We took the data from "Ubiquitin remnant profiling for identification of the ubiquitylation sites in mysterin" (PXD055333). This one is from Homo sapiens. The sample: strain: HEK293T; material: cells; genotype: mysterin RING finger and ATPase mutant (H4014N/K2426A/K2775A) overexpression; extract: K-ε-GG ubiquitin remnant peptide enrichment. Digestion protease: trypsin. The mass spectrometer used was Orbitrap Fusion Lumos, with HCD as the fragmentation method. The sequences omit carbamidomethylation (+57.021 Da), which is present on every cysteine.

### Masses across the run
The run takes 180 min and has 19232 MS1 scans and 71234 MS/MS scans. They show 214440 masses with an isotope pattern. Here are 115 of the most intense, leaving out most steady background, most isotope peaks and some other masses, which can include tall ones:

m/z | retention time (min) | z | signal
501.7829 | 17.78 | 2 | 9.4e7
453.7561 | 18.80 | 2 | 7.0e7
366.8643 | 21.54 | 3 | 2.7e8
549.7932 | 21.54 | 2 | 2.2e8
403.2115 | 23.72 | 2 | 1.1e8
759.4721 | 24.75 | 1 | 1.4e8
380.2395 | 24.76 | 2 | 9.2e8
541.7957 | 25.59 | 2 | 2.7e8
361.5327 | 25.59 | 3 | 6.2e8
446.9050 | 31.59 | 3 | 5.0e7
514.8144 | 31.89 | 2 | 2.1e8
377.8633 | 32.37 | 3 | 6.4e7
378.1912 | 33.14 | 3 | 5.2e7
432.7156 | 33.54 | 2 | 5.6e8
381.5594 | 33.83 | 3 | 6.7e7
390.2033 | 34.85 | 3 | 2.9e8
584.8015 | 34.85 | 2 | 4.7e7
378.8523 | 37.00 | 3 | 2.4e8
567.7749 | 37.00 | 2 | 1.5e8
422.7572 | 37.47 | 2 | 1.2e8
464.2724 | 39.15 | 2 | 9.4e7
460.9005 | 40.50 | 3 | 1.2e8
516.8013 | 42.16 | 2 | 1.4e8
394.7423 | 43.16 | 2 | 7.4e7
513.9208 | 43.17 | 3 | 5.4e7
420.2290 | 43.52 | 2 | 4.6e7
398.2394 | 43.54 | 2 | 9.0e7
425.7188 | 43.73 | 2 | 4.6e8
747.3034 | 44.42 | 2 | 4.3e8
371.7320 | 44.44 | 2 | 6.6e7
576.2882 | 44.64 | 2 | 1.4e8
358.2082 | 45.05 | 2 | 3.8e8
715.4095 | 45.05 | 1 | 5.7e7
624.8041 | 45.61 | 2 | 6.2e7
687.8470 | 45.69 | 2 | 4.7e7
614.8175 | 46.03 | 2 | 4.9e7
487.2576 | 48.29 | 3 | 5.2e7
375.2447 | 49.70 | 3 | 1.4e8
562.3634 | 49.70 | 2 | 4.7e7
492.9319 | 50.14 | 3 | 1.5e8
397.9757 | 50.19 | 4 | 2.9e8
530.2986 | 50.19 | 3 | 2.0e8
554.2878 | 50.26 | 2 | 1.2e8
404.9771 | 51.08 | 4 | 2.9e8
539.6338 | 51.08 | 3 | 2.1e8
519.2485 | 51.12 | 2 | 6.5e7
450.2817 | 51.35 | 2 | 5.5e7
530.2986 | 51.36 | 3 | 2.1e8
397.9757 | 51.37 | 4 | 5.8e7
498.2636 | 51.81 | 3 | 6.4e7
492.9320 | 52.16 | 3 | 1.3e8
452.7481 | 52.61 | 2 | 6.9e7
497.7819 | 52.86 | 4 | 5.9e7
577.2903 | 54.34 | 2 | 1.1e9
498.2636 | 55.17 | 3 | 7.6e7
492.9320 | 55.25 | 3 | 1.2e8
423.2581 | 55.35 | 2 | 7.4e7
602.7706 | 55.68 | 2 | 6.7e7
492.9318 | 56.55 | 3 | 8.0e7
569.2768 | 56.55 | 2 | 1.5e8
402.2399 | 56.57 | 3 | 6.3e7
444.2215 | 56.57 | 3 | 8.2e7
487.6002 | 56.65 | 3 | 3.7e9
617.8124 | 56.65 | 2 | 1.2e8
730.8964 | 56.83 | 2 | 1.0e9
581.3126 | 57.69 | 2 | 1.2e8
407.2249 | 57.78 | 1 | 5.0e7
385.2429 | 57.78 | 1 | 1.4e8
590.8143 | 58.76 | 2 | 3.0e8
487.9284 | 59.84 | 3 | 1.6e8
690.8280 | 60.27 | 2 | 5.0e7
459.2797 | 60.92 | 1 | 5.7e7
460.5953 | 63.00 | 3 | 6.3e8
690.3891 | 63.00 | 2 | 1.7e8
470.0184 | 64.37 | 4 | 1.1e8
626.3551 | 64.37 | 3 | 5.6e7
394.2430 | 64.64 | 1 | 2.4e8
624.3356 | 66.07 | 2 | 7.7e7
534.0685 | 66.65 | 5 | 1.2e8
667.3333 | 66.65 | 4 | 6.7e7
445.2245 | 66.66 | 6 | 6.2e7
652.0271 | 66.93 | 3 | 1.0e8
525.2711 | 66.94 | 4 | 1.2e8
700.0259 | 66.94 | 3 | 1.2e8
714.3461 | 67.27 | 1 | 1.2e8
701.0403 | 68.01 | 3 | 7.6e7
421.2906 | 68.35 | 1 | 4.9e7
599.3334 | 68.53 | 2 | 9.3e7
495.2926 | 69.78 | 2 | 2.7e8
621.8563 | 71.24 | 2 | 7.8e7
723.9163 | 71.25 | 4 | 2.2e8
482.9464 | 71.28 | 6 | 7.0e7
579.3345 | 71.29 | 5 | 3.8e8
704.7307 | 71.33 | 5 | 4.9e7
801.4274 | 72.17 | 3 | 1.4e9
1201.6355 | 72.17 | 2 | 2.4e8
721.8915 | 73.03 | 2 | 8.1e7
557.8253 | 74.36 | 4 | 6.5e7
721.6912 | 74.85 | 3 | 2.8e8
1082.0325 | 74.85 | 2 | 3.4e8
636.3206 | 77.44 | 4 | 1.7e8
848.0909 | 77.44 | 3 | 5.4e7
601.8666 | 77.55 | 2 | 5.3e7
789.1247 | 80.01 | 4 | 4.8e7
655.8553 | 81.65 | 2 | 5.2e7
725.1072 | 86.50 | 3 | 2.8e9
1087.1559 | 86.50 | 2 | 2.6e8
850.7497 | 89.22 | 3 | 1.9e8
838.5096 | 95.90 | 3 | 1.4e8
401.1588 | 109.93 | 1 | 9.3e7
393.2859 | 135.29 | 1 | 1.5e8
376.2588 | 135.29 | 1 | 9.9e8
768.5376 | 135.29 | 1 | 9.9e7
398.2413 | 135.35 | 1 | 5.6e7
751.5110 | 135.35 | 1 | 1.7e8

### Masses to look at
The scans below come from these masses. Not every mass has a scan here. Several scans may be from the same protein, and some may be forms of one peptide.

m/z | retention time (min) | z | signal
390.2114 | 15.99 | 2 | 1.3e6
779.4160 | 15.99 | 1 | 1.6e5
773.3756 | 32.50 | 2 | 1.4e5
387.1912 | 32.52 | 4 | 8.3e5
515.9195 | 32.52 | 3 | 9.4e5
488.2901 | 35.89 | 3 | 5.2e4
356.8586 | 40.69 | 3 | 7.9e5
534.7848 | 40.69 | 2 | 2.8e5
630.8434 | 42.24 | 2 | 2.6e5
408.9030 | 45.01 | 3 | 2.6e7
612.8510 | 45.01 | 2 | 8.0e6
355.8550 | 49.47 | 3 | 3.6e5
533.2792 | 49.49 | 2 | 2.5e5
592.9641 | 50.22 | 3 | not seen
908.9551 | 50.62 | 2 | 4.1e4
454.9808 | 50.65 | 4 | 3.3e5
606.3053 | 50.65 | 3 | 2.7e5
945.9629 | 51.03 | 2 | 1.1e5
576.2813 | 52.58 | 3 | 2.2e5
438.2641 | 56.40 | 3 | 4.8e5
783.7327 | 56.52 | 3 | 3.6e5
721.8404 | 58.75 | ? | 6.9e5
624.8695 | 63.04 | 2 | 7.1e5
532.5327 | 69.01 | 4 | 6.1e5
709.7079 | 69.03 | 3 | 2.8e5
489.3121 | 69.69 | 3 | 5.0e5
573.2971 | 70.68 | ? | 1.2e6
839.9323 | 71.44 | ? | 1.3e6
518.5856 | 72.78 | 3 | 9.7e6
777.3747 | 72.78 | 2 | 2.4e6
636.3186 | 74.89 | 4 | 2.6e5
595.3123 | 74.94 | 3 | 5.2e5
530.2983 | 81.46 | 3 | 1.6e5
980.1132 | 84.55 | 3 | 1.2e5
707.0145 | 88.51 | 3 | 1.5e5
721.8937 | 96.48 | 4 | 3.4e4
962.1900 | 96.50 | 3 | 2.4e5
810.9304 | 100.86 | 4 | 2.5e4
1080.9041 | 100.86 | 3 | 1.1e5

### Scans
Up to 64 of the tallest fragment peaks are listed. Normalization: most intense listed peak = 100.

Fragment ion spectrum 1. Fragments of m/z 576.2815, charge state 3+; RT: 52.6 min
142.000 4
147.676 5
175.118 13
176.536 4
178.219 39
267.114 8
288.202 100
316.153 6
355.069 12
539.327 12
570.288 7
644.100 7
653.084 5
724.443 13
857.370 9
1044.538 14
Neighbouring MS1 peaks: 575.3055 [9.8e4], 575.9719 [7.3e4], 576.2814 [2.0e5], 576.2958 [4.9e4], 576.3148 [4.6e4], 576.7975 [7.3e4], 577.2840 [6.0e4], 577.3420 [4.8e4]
Proposed peptides:
#1 WWQSENGLDHVSIR [toss-up]
From: Laminin subunit beta-4 (LAMB4, A4D0S4), if the peptide is right
Ions assigned:
mz,ion
175.118,y(1)
288.202,y(2)
570.288,y(10) 2+

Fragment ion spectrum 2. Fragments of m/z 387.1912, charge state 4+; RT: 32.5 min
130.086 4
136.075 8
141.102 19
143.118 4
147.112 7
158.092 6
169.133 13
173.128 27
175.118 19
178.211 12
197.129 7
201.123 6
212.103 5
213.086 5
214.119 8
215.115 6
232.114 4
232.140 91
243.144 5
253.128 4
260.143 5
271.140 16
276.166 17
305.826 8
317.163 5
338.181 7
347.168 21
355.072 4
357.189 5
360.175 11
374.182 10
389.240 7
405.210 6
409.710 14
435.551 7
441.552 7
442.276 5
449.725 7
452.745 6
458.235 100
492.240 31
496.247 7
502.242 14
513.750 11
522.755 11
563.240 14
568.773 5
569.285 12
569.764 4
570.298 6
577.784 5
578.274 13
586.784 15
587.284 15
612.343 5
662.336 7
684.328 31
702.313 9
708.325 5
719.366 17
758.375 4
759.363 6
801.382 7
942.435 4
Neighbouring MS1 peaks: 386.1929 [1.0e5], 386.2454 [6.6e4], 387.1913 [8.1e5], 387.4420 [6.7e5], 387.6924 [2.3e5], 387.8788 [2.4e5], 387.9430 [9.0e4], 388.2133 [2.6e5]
Proposed peptides:
#1 MK[GG]QEPVRTDDGR [near certain]
From: Rho-related GTP-binding protein RhoB (RHOB, P62745)
Ions assigned:
mz,ion
175.118,y(1)
232.140,y(2)
347.168,y(3)
563.240,y(5)
360.175,y(6) 2+
409.710,y(7) 2+
458.235,y(8) 2+
305.826,y(8) 3+
522.755,y(9) 2+
586.784,y(10) 2+
374.182,b(2)
502.242,b(3)
158.092,y(1)-NH3
215.115,y(2)-NH3
702.313,y(6)-NH3
801.382,y(7)-NH3
449.725,y(8)-NH3 2+
513.750,y(9)-H2O 2+
577.784,y(10)-H2O 2+
578.274,y(10)-NH3 2+
169.133,internal PV-CO
197.129,internal PV
684.328,internal PVRTDD
587.284,y(10) 2+ isotope

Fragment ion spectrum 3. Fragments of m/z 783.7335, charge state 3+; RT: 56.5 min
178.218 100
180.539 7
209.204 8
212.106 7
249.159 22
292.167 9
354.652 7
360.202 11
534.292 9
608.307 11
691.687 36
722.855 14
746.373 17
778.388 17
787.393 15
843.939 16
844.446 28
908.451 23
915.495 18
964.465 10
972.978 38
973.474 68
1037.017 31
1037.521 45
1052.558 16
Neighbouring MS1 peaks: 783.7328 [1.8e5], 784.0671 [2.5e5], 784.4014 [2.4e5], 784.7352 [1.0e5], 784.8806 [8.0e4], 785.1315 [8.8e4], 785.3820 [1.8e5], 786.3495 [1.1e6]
Proposed peptides:
#1 LYKEELEQTYHAK[GG]LENAR [near certain]
From: Lamin-B1 (LMNB1, P20700)
Ions assigned:
mz,ion
360.202,y(3)
915.495,y(7)
1052.558,y(8)
608.307,y(9) 2+
722.855,y(11) 2+
787.393,y(12) 2+
843.939,y(13) 2+
908.451,y(14) 2+
972.978,y(15) 2+
1037.017,y(16) 2+
691.687,y(16) 3+
534.292,b(4)
778.388,y(12)-H2O 2+
964.465,y(15)-NH3 2+
249.159,a(2)
292.167,internal YK
844.446,y(13) 2+ isotope
973.474,y(15) 2+ isotope
1037.521,y(16) 2+ isotope

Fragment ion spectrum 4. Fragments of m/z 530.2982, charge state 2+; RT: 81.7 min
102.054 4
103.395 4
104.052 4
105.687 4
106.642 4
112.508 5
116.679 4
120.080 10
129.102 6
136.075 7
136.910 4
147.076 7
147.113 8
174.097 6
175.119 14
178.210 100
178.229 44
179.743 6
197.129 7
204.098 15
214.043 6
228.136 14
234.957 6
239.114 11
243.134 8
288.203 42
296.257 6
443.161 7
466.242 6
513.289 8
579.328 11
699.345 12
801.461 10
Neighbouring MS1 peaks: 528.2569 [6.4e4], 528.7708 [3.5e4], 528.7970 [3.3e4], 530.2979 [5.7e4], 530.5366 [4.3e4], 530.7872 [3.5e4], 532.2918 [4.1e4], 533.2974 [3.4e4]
Proposed peptides: no reliable match

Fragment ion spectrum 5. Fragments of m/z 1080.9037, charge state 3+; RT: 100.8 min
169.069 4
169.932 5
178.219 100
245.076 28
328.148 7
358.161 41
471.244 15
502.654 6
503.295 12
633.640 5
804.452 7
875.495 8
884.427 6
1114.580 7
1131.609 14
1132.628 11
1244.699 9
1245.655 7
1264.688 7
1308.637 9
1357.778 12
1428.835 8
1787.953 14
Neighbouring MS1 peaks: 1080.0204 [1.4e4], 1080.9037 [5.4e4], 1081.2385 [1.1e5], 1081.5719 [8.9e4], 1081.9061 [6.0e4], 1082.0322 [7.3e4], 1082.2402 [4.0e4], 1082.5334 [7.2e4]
Proposed peptides:
#1 DELILEGNDIELVSNSAALIQQATTVK[GG]NK [very likely]
From: Large ribosomal subunit protein uL6 (RPL9, P32969)
Ions assigned:
mz,ion
503.295,y(3)
804.452,y(6)
875.495,y(7)
1131.609,y(9)
1244.699,y(10)
1357.778,y(11)
1428.835,y(12)
1787.953,y(16)
1264.688,y(23) 2+
245.076,b(2)
358.161,b(3)
471.244,b(4)
884.427,b(8)
1114.580,y(9)-NH3

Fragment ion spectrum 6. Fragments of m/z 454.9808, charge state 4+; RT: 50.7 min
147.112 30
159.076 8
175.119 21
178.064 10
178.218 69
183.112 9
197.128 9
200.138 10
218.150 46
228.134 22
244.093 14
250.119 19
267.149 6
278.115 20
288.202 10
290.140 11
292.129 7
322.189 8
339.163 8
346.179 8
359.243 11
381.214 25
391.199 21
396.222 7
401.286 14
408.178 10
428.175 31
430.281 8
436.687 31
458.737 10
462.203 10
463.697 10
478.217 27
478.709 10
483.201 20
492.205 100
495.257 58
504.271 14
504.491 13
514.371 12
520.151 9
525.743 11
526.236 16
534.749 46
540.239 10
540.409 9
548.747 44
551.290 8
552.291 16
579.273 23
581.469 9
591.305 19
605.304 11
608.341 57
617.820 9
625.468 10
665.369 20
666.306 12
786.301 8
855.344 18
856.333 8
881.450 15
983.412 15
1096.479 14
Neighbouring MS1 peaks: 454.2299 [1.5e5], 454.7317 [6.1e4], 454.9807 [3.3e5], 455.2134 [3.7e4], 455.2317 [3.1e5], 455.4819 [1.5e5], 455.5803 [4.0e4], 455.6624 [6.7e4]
Proposed peptides:
#1 CK[GG]AEHDQLLLNYAK [near certain]
From: Lamin-B1 (LMNB1, P20700)
Ions assigned:
mz,ion
147.112,y(1)
218.150,y(2)
381.214,y(3)
495.257,y(4)
608.341,y(5)
855.344,b(6)
428.175,b(6) 2+
983.412,b(7)
492.205,b(7) 2+
1096.479,b(8)
548.747,b(8) 2+
200.138,y(2)-H2O
483.201,b(7)-H2O 2+
540.239,b(8)-NH3 2+
228.134,internal LN
244.093,internal DQ
250.119,internal NY-CO
278.115,internal NY
391.199,internal LNY

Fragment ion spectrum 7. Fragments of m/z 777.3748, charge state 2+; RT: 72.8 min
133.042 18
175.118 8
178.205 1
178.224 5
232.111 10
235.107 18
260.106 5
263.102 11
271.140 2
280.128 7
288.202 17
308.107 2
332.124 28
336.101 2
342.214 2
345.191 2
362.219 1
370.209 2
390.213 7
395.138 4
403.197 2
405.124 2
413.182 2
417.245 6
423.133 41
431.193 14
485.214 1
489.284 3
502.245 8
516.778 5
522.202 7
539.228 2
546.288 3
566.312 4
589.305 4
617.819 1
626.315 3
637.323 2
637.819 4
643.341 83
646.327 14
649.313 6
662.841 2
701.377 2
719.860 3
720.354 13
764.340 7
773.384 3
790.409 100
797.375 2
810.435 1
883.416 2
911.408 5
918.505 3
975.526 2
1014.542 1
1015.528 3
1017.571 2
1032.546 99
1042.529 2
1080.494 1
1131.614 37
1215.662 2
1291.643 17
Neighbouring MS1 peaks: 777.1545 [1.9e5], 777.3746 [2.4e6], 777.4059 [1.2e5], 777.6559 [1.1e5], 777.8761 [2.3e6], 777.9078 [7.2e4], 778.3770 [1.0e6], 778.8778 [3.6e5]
Proposed peptides:
#1 DFCVK[GG]FPEEIR [near certain]
From: Lateral signaling target protein 2 homolog (ZFYVE28, Q9HCC9)
Ions assigned:
mz,ion
175.118,y(1)
288.202,y(2)
417.245,y(3)
546.288,y(4)
643.341,y(5)
790.409,y(6)
1032.546,y(7)
516.778,y(7) 2+
1131.614,y(8)
566.312,y(8) 2+
1291.643,y(9)
646.327,y(9) 2+
719.860,y(10) 2+
263.102,b(2)
423.133,b(3)
522.202,b(4)
764.340,b(5)
911.408,b(6)
626.315,y(5)-NH3
773.384,y(6)-NH3
1014.542,y(7)-H2O
1015.528,y(7)-NH3
637.323,y(9)-H2O 2+
637.819,y(9)-NH3 2+
405.124,b(3)-H2O
235.107,a(2)
395.138,a(3)
883.416,a(6)
232.111,internal CV-CO
260.106,internal CV
308.107,internal FC
342.214,internal VK[GG]
362.219,internal K[GG]F-CO
390.213,internal K[GG]F
489.284,internal VK[GG]F
502.245,internal CVK[GG]
649.313,internal FCVK[GG]
133.042,immonium C(cam)

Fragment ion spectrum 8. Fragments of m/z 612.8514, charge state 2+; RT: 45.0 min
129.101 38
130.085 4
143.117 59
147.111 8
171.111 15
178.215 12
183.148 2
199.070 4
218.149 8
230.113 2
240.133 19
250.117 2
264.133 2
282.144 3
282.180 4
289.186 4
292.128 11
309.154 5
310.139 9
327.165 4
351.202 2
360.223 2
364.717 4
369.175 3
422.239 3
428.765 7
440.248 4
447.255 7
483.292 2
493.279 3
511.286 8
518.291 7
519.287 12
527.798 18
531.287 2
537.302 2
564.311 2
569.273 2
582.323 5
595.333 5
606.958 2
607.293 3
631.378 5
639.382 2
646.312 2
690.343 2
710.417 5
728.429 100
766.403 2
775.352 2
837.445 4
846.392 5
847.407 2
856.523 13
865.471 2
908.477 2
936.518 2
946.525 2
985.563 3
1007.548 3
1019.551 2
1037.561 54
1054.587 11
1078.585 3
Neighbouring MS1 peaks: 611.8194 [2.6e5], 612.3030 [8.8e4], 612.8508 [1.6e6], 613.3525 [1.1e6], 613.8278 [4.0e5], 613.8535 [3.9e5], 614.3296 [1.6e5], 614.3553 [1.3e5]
Proposed peptides:
#1 KRYGRFQAAK [very likely]
From: Divergent protein kinase domain 2A (DIPK2A, Q8NDZ4)
Ions assigned:
mz,ion
147.111,y(1)
218.149,y(2)
289.186,y(3)
564.311,y(5)
936.518,b(7)
1007.548,b(8)
1078.585,b(9)
129.101,y(1)-H2O
130.085,y(1)-NH3
531.287,b(9)-NH3 2+

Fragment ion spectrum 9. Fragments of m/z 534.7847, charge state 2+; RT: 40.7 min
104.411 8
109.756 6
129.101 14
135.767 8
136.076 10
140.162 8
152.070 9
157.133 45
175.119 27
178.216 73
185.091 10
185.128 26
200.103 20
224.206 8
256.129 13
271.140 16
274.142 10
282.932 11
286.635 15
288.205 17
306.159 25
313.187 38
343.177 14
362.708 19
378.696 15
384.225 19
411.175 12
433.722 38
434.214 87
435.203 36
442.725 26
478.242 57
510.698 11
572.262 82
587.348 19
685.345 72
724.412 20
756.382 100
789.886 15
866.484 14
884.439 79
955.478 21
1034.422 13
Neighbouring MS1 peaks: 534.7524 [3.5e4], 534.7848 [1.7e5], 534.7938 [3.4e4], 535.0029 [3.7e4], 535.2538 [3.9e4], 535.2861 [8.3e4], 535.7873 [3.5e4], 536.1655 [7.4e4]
Proposed peptides:
#1 LAQALHEMR [near certain]
From: Lamin-B1 (LMNB1, P20700)
Ions assigned:
mz,ion
175.119,y(1)
306.159,y(2)
435.203,y(3)
572.262,y(4)
286.635,y(4) 2+
685.345,y(5)
343.177,y(5) 2+
756.382,y(6)
378.696,y(6) 2+
884.439,y(7)
442.725,y(7) 2+
955.478,y(8)
478.242,y(8) 2+
185.128,b(2)
313.187,b(3)
384.225,b(4)
433.722,y(7)-H2O 2+
434.214,y(7)-NH3 2+
157.133,a(2)
200.103,internal AQ
271.140,internal AQA

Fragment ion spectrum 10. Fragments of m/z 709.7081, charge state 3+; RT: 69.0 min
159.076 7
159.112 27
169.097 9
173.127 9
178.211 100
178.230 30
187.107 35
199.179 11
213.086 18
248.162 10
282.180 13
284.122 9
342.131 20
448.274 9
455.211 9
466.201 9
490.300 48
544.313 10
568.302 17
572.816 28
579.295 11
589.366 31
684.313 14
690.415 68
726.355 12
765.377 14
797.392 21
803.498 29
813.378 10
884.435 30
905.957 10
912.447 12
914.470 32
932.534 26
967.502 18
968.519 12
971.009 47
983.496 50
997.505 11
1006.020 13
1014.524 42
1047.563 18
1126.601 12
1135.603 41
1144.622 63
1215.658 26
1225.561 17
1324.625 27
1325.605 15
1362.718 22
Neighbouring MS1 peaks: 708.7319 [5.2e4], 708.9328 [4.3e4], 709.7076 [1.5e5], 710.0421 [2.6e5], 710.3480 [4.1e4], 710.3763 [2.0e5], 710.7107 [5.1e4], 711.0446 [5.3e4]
Proposed peptides:
#1 VSLDVNHFAPDELTVK[GG]TK [near certain]
From: Heat shock protein beta-1 (HSPB1, P04792)
Ions assigned:
mz,ion
248.162,y(2)
490.300,y(3)
589.366,y(4)
690.415,y(5)
803.498,y(6)
932.534,y(7)
1047.563,y(8)
1144.622,y(9)
572.816,y(9) 2+
1215.658,y(10)
1362.718,y(11)
914.470,y(15) 2+
971.009,y(16) 2+
1014.524,y(17) 2+
187.107,b(2)
765.377,b(7)
912.447,b(8)
983.496,b(9)
1324.625,b(12)
1126.601,y(9)-H2O
905.957,y(15)-NH3 2+
1006.020,y(17)-NH3 2+
169.097,b(2)-H2O
282.180,b(3)-H2O
159.112,a(2)
213.086,internal PD
284.122,internal APD
342.131,internal PDE
455.211,internal PDEL
544.313,internal TVK[GG]T

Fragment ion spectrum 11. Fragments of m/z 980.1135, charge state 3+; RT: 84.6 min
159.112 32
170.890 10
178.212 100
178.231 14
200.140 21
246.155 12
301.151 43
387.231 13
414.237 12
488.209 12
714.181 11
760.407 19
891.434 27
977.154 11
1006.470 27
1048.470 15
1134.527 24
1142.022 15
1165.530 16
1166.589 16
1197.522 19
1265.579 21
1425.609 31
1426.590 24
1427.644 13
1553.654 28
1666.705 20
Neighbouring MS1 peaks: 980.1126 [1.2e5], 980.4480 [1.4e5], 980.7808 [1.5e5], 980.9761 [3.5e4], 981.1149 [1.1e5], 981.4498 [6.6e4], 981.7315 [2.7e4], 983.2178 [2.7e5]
Proposed peptides:
#1 SVNLDQWTAEQIQCMQDMGNTK[GG]AR [very likely]
From: Stromal membrane-associated protein 1 (SMAP1, Q8IYB5)
Ions assigned:
mz,ion
246.155,y(2)
760.407,y(6)
891.434,y(7)
1006.470,y(8)
1134.527,y(9)
1265.579,y(10)
1425.609,y(11)
1553.654,y(12)
1048.470,y(17) 2+
301.151,b(3)
414.237,b(4)
159.112,a(2)

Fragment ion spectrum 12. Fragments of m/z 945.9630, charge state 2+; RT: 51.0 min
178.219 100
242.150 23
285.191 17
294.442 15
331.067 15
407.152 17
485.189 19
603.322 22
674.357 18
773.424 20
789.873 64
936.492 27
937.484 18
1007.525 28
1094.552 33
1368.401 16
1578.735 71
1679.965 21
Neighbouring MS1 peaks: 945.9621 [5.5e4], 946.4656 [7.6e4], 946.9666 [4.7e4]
Proposed peptides:
#1 LGAAPEEESAYVAGEK[GG]R [near certain]
From: NSFL1 cofactor p47 (NSFL1C, Q9UNZ2)
Ions assigned:
mz,ion
603.322,y(4)
674.357,y(5)
773.424,y(6)
936.492,y(7)
1007.525,y(8)
1094.552,y(9)
1578.735,y(13)
789.873,y(13) 2+
242.150,b(3)
485.189,internal PEEE

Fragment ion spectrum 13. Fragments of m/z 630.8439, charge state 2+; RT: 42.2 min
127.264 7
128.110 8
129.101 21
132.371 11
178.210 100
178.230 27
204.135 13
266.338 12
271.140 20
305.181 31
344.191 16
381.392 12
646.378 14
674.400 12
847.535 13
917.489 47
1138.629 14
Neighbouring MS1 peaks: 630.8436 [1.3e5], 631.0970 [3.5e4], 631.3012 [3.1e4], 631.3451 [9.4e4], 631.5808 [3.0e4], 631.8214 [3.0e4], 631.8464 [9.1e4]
Proposed peptides:
#1 TK[GG]DGVVEITGK [very likely]
From: Heat shock protein beta-1 (HSPB1, P04792)
Ions assigned:
mz,ion
204.135,y(2)
305.181,y(3)
646.378,y(6)
917.489,y(9)
344.191,b(2)
129.101,y(1)-H2O

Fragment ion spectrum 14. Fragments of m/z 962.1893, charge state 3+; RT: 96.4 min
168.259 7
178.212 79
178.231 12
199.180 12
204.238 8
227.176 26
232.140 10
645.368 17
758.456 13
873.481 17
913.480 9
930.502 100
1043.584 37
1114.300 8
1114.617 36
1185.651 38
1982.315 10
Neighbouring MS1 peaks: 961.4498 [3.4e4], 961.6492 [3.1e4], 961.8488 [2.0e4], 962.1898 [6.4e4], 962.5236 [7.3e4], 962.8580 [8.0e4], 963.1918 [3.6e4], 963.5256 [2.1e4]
Proposed peptides:
#1 ILLGEGPTNQK[GG]GYTLAALGDLAQTLGR [very likely]
From: Zinc finger HIT domain-containing protein 2 (ZNHIT2, Q9UHR6)
Ions assigned:
mz,ion
232.140,y(2)
645.368,y(6)
758.456,y(7)
873.481,y(8)
930.502,y(9)
1043.584,y(10)
1114.617,y(11)
1185.651,y(12)
227.176,b(2)
913.480,y(9)-NH3
199.180,a(2)

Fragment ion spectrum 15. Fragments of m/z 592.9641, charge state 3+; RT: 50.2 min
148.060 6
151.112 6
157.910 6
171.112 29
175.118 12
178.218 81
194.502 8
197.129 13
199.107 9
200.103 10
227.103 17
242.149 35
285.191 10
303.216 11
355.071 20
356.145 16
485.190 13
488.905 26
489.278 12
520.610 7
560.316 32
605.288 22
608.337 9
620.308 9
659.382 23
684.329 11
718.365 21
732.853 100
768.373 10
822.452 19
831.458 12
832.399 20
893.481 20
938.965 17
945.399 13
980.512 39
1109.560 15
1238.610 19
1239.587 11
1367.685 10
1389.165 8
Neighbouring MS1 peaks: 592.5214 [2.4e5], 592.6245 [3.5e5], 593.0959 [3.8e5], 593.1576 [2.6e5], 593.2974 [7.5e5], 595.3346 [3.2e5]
Against scan 12, this peptide measures about 114.04 Da lighter. Shared peaks include that scan's b(3). Shifted by that mass: scan 12's y(4) to 489.278, y(5) to 560.316, y(6) to 659.382, y(7) to 822.452, y(8) to 893.481.
Proposed peptides:
#1 LGAAPEEESAYVAGEKR [near certain]
From: NSFL1 cofactor p47 (NSFL1C, Q9UNZ2)
Ions assigned:
mz,ion
175.118,y(1)
303.216,y(2)
489.278,y(4)
560.316,y(5)
659.382,y(6)
822.452,y(7)
893.481,y(8)
980.512,y(9)
1109.560,y(10)
1238.610,y(11)
684.329,y(12) 2+
732.853,y(13) 2+
768.373,y(14) 2+
832.399,y(16) 2+
171.112,b(2)
242.149,b(3)
199.107,internal PE-CO
200.103,internal GAA
227.103,internal PE
356.145,internal PEE
485.190,internal PEEE

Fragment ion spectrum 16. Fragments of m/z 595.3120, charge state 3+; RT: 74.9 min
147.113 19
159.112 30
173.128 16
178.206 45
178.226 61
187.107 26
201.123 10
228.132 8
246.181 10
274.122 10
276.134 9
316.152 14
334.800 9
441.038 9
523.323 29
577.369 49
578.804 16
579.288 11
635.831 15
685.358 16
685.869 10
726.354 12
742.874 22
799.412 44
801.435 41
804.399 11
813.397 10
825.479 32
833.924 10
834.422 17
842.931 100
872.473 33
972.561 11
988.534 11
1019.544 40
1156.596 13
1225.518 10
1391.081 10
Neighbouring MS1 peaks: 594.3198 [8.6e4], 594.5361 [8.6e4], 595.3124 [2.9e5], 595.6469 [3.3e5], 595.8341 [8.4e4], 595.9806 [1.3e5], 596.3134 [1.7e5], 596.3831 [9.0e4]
Against scan 10, this peptide measures about 343.19 Da lighter. Shared peaks include that scan's b(2). Moved by the same mass: scan 10's y(3) to 147.113 (y(1) here), y(4) to 246.181 (y(2) here), y(9) to 801.435 (y(7) here), y(10) to 872.473 (y(8) here), y(11) to 1019.544 (y(9) here).
Proposed peptides:
#1 VSLDVNHFAPDELTVK [near certain]
From: Heat shock protein beta-1 (HSPB1, P04792)
Ions assigned:
mz,ion
147.113,y(1)
246.181,y(2)
801.435,y(7)
872.473,y(8)
1019.544,y(9)
1156.596,y(10)
578.804,y(10) 2+
635.831,y(11) 2+
685.358,y(12) 2+
742.874,y(13) 2+
799.412,y(14) 2+
842.931,y(15) 2+
187.107,b(2)
833.924,y(15)-H2O 2+
834.422,y(15)-NH3 2+
159.112,a(2)
173.128,internal SL-CO
201.123,internal SL
316.152,internal SLD

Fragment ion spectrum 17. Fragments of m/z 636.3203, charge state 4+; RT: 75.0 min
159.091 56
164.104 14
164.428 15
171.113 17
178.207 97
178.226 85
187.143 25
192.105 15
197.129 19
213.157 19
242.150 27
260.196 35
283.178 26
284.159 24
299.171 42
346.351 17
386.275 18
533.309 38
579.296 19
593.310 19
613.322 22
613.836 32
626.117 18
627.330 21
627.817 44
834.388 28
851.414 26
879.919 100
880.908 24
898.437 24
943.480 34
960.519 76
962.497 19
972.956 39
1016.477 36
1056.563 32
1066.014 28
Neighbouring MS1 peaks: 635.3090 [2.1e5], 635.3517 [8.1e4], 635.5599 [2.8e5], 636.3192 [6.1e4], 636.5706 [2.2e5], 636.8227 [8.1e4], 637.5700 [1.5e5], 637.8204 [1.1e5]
Proposed peptides: no peptide assigned

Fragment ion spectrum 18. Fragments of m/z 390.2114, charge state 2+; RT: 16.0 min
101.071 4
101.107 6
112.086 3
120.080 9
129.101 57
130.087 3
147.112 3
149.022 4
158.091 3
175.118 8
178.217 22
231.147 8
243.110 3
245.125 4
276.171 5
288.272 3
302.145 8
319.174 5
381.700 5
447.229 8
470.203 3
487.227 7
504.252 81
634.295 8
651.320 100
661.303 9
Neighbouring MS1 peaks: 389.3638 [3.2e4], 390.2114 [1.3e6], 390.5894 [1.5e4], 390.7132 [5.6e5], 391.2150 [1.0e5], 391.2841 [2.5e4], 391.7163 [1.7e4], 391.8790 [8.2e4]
Proposed peptides:
#1 KFGQGSR [very likely]
From: Small ribosomal subunit protein uS14 (RPS29, P62273)
Ions assigned:
mz,ion
175.118,y(1)
319.174,y(3)
447.229,y(4)
504.252,y(5)
651.320,y(6)
276.171,b(2)
158.091,y(1)-NH3
245.125,y(2)-NH3
302.145,y(3)-NH3
487.227,y(5)-NH3
634.295,y(6)-NH3
101.107,a(1)
381.700,prec-NH3 2+
243.110,internal GQG
101.071,immonium Q
112.086,immonium R-NH3
120.080,immonium F

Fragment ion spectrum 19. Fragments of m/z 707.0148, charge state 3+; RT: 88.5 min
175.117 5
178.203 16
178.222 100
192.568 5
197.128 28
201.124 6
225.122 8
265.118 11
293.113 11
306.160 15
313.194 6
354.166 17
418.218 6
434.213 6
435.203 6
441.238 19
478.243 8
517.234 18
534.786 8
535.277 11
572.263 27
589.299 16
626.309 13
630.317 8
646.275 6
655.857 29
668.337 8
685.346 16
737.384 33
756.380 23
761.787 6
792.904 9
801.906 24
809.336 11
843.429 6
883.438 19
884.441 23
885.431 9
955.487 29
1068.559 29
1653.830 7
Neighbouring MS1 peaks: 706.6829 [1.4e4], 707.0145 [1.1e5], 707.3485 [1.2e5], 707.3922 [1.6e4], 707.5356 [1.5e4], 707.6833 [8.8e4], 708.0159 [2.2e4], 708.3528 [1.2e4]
Relative to scan 9, the neutral mass is about 1050.47 Da heavier. Recurring here: that scan's y(2), y(3), y(4), y(5), y(6), y(7), y(8) and y(8) 2+.
Proposed peptides:
#1 [Gln->pyro-Glu]-QIEYEYK[GG]LAQALHEMR [near certain]
From: Lamin-B1 (LMNB1, P20700)
Ions assigned:
mz,ion
175.117,y(1)
306.160,y(2)
435.203,y(3)
572.263,y(4)
685.346,y(5)
756.380,y(6)
884.441,y(7)
955.487,y(8)
478.243,y(8) 2+
1068.559,y(9)
534.786,y(9) 2+
655.857,y(10) 2+
737.384,y(11) 2+
801.906,y(12) 2+
883.438,y(13) 2+
589.299,y(13) 3+
225.122,b(2)
354.166,b(3)
517.234,b(4)
646.275,b(5)
809.336,b(6)
434.213,y(7)-NH3 2+
792.904,y(12)-H2O 2+
197.128,a(2)
265.118,internal EY-CO
293.113,internal EY

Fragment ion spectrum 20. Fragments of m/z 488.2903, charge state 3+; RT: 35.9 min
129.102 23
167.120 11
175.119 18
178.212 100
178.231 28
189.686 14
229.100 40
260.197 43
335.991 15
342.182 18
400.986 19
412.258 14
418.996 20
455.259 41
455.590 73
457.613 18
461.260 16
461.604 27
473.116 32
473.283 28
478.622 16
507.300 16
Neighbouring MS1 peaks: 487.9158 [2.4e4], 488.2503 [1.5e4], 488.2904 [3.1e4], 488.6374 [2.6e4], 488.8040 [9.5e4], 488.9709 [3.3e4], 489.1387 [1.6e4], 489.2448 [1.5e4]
Proposed peptides: unknown

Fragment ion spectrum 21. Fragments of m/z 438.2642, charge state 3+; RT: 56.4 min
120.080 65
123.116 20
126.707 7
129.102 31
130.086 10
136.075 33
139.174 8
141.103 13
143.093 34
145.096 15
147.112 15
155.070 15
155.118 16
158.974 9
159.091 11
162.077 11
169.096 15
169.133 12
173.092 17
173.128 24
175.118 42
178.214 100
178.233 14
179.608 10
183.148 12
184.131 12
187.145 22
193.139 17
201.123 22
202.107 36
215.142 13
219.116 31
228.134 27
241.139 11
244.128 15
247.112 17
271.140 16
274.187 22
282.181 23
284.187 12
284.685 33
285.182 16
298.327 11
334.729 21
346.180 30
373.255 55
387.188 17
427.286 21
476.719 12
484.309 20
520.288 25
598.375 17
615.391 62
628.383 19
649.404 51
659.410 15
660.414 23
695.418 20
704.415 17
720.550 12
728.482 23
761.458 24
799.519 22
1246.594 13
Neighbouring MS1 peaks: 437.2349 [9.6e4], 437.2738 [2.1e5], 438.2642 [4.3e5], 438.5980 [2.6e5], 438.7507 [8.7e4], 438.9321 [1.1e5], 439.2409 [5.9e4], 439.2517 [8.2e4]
Proposed peptides:
#1 M[Oxidation]VVPAALK[GG]VVR [near certain]
From: Large ribosomal subunit protein uL13 (RPL13A, P40429) (or a close relative)
Ions assigned:
mz,ion
175.118,y(1)
274.187,y(2)
373.255,y(3)
615.391,y(4)
728.482,y(5)
799.519,y(6)
484.309,y(8) 2+
247.112,b(2)
346.180,b(3)
598.375,y(4)-NH3
282.181,b(3)-CH4SO
219.116,a(2)

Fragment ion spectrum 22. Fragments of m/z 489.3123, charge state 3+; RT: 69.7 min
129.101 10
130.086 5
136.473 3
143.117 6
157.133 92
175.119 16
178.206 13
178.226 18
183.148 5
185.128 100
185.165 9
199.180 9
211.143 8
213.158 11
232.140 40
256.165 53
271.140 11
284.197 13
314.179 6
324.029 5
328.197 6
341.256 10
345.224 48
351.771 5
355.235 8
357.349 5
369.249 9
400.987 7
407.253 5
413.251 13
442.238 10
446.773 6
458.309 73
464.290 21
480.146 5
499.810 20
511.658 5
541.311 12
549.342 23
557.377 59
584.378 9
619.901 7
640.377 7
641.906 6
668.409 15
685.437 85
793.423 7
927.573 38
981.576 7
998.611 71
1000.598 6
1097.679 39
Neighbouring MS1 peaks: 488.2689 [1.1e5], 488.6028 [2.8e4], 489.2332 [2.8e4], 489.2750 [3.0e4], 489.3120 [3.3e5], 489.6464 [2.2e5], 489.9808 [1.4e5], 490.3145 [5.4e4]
Proposed peptides:
#1 LAAIVAK[GG]QVLLGR [near certain]
From: Large ribosomal subunit protein uL13 (RPL13A, P40429)
Ions assigned:
mz,ion
175.119,y(1)
232.140,y(2)
345.224,y(3)
458.309,y(4)
557.377,y(5)
685.437,y(6)
927.573,y(7)
464.290,y(7) 2+
998.611,y(8)
499.810,y(8) 2+
1097.679,y(9)
549.342,y(9) 2+
185.128,b(2)
256.165,b(3)
369.249,b(4)
328.197,y(3)-NH3
668.409,y(6)-NH3
981.576,y(8)-NH3
157.133,a(2)
341.256,a(4)
185.165,internal IV-CO
213.158,internal IV
284.197,internal AIV
355.235,internal AAIV
413.251,internal VAK[GG]
442.238,internal AK[GG]Q
541.311,internal VAK[GG]Q

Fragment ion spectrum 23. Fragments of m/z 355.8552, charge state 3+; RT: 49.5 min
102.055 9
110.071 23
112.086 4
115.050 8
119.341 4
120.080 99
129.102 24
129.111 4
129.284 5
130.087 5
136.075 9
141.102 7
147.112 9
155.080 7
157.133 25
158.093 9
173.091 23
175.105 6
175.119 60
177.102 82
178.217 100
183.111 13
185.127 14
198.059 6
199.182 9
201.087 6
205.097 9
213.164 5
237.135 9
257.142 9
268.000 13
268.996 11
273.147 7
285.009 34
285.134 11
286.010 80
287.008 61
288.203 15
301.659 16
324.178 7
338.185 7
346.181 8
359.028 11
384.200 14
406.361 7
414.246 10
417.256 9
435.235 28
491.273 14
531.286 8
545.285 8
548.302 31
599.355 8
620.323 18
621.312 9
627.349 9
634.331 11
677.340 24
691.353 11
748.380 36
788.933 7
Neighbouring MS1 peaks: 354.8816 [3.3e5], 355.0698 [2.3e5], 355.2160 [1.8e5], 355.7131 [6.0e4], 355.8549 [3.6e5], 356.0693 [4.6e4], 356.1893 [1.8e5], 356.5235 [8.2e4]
Proposed peptides:
#1 GFLAEMK[GG]R [near certain]
From: Retrotransposon Gag-like protein 8C (RTL8C, A6ZKI3) (or a close relative)
Ions assigned:
mz,ion
175.119,y(1)
417.256,y(2)
548.302,y(3)
677.340,y(4)
748.380,y(5)
205.097,b(2)
158.093,y(1)-NH3
177.102,a(2)
102.055,immonium E
112.086,immonium R-NH3
120.080,immonium F

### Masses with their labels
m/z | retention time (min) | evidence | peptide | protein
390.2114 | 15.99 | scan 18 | KFGQGSR | RPS29
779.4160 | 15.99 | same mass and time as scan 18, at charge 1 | KFGQGSR | RPS29
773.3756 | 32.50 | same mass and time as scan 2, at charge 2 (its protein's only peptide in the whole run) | MK[GG]QEPVRTDDGR | RHOB (rests on one peptide)
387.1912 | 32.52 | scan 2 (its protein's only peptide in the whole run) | MK[GG]QEPVRTDDGR | RHOB (rests on one peptide)
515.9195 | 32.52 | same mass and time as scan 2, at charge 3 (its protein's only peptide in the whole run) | MK[GG]QEPVRTDDGR | RHOB (rests on one peptide)
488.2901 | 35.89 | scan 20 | unknown | -
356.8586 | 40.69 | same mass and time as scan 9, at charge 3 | LAQALHEMR | LMNB1
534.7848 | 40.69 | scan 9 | LAQALHEMR | LMNB1
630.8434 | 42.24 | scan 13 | TK[GG]DGVVEITGK | HSPB1
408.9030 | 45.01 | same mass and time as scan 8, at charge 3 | KRYGRFQAAK | DIPK2A
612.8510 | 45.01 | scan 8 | KRYGRFQAAK | DIPK2A
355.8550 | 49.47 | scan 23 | GFLAEMK[GG]R | RTL8C (or a close relative)
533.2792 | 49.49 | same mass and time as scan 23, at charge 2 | GFLAEMK[GG]R | RTL8C (or a close relative)
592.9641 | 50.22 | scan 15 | LGAAPEEESAYVAGEKR | NSFL1C
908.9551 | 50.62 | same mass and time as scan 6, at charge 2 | CK[GG]AEHDQLLLNYAK | LMNB1
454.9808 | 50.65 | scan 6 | CK[GG]AEHDQLLLNYAK | LMNB1
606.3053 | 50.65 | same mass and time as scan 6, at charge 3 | CK[GG]AEHDQLLLNYAK | LMNB1
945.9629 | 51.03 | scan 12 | LGAAPEEESAYVAGEK[GG]R | NSFL1C
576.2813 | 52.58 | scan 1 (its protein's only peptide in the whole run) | WWQSENGLDHVSIR (uncertain) | LAMB4, if the peptide is right (rests on one peptide)
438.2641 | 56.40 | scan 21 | M[Oxidation]VVPAALK[GG]VVR | RPL13A (or a close relative)
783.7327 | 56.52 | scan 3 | LYKEELEQTYHAK[GG]LENAR | LMNB1
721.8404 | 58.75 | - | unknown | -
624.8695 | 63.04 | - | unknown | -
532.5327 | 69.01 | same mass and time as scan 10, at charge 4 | VSLDVNHFAPDELTVK[GG]TK | HSPB1
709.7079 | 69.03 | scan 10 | VSLDVNHFAPDELTVK[GG]TK | HSPB1
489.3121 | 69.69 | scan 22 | LAAIVAK[GG]QVLLGR | RPL13A
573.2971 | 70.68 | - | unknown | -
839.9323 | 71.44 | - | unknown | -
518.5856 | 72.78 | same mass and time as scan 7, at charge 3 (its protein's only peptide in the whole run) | DFCVK[GG]FPEEIR | ZFYVE28 (rests on one peptide)
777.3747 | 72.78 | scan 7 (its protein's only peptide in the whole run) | DFCVK[GG]FPEEIR | ZFYVE28 (rests on one peptide)
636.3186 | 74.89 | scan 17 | unknown | -
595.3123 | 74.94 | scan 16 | VSLDVNHFAPDELTVK | HSPB1
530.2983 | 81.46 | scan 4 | unknown | -
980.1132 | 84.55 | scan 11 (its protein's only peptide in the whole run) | SVNLDQWTAEQIQCMQDMGNTK[GG]AR | SMAP1 (rests on one peptide)
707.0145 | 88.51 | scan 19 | [Gln->pyro-Glu]-QIEYEYK[GG]LAQALHEMR | LMNB1
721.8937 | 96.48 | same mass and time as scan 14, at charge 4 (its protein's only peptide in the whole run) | ILLGEGPTNQK[GG]GYTLAALGDLAQTLGR | ZNHIT2 (rests on one peptide)
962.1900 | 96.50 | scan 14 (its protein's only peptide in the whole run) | ILLGEGPTNQK[GG]GYTLAALGDLAQTLGR | ZNHIT2 (rests on one peptide)
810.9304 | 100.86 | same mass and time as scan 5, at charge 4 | DELILEGNDIELVSNSAALIQQATTVK[GG]NK | RPL9
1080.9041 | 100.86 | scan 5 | DELILEGNDIELVSNSAALIQQATTVK[GG]NK | RPL9

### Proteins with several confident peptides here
- Scans 3, 6, 9 and 19: 4 peptides of Lamin-B1 (LMNB1, P20700). These scans cover residues 110-123, 235-250 and 259-276 of its 586 residues.
- Scans 10, 13 and 16: 3 peptides of Heat shock protein beta-1 (HSPB1, P04792). These scans cover residues 97-123 of its 205 residues.
- Scans 21 and 22: 2 peptides of Large ribosomal subunit protein uL13 (RPL13A, P40429). These scans cover residues 19-31 and 118-128 of its 203 residues. 1 of the peptides could also come from a close relative.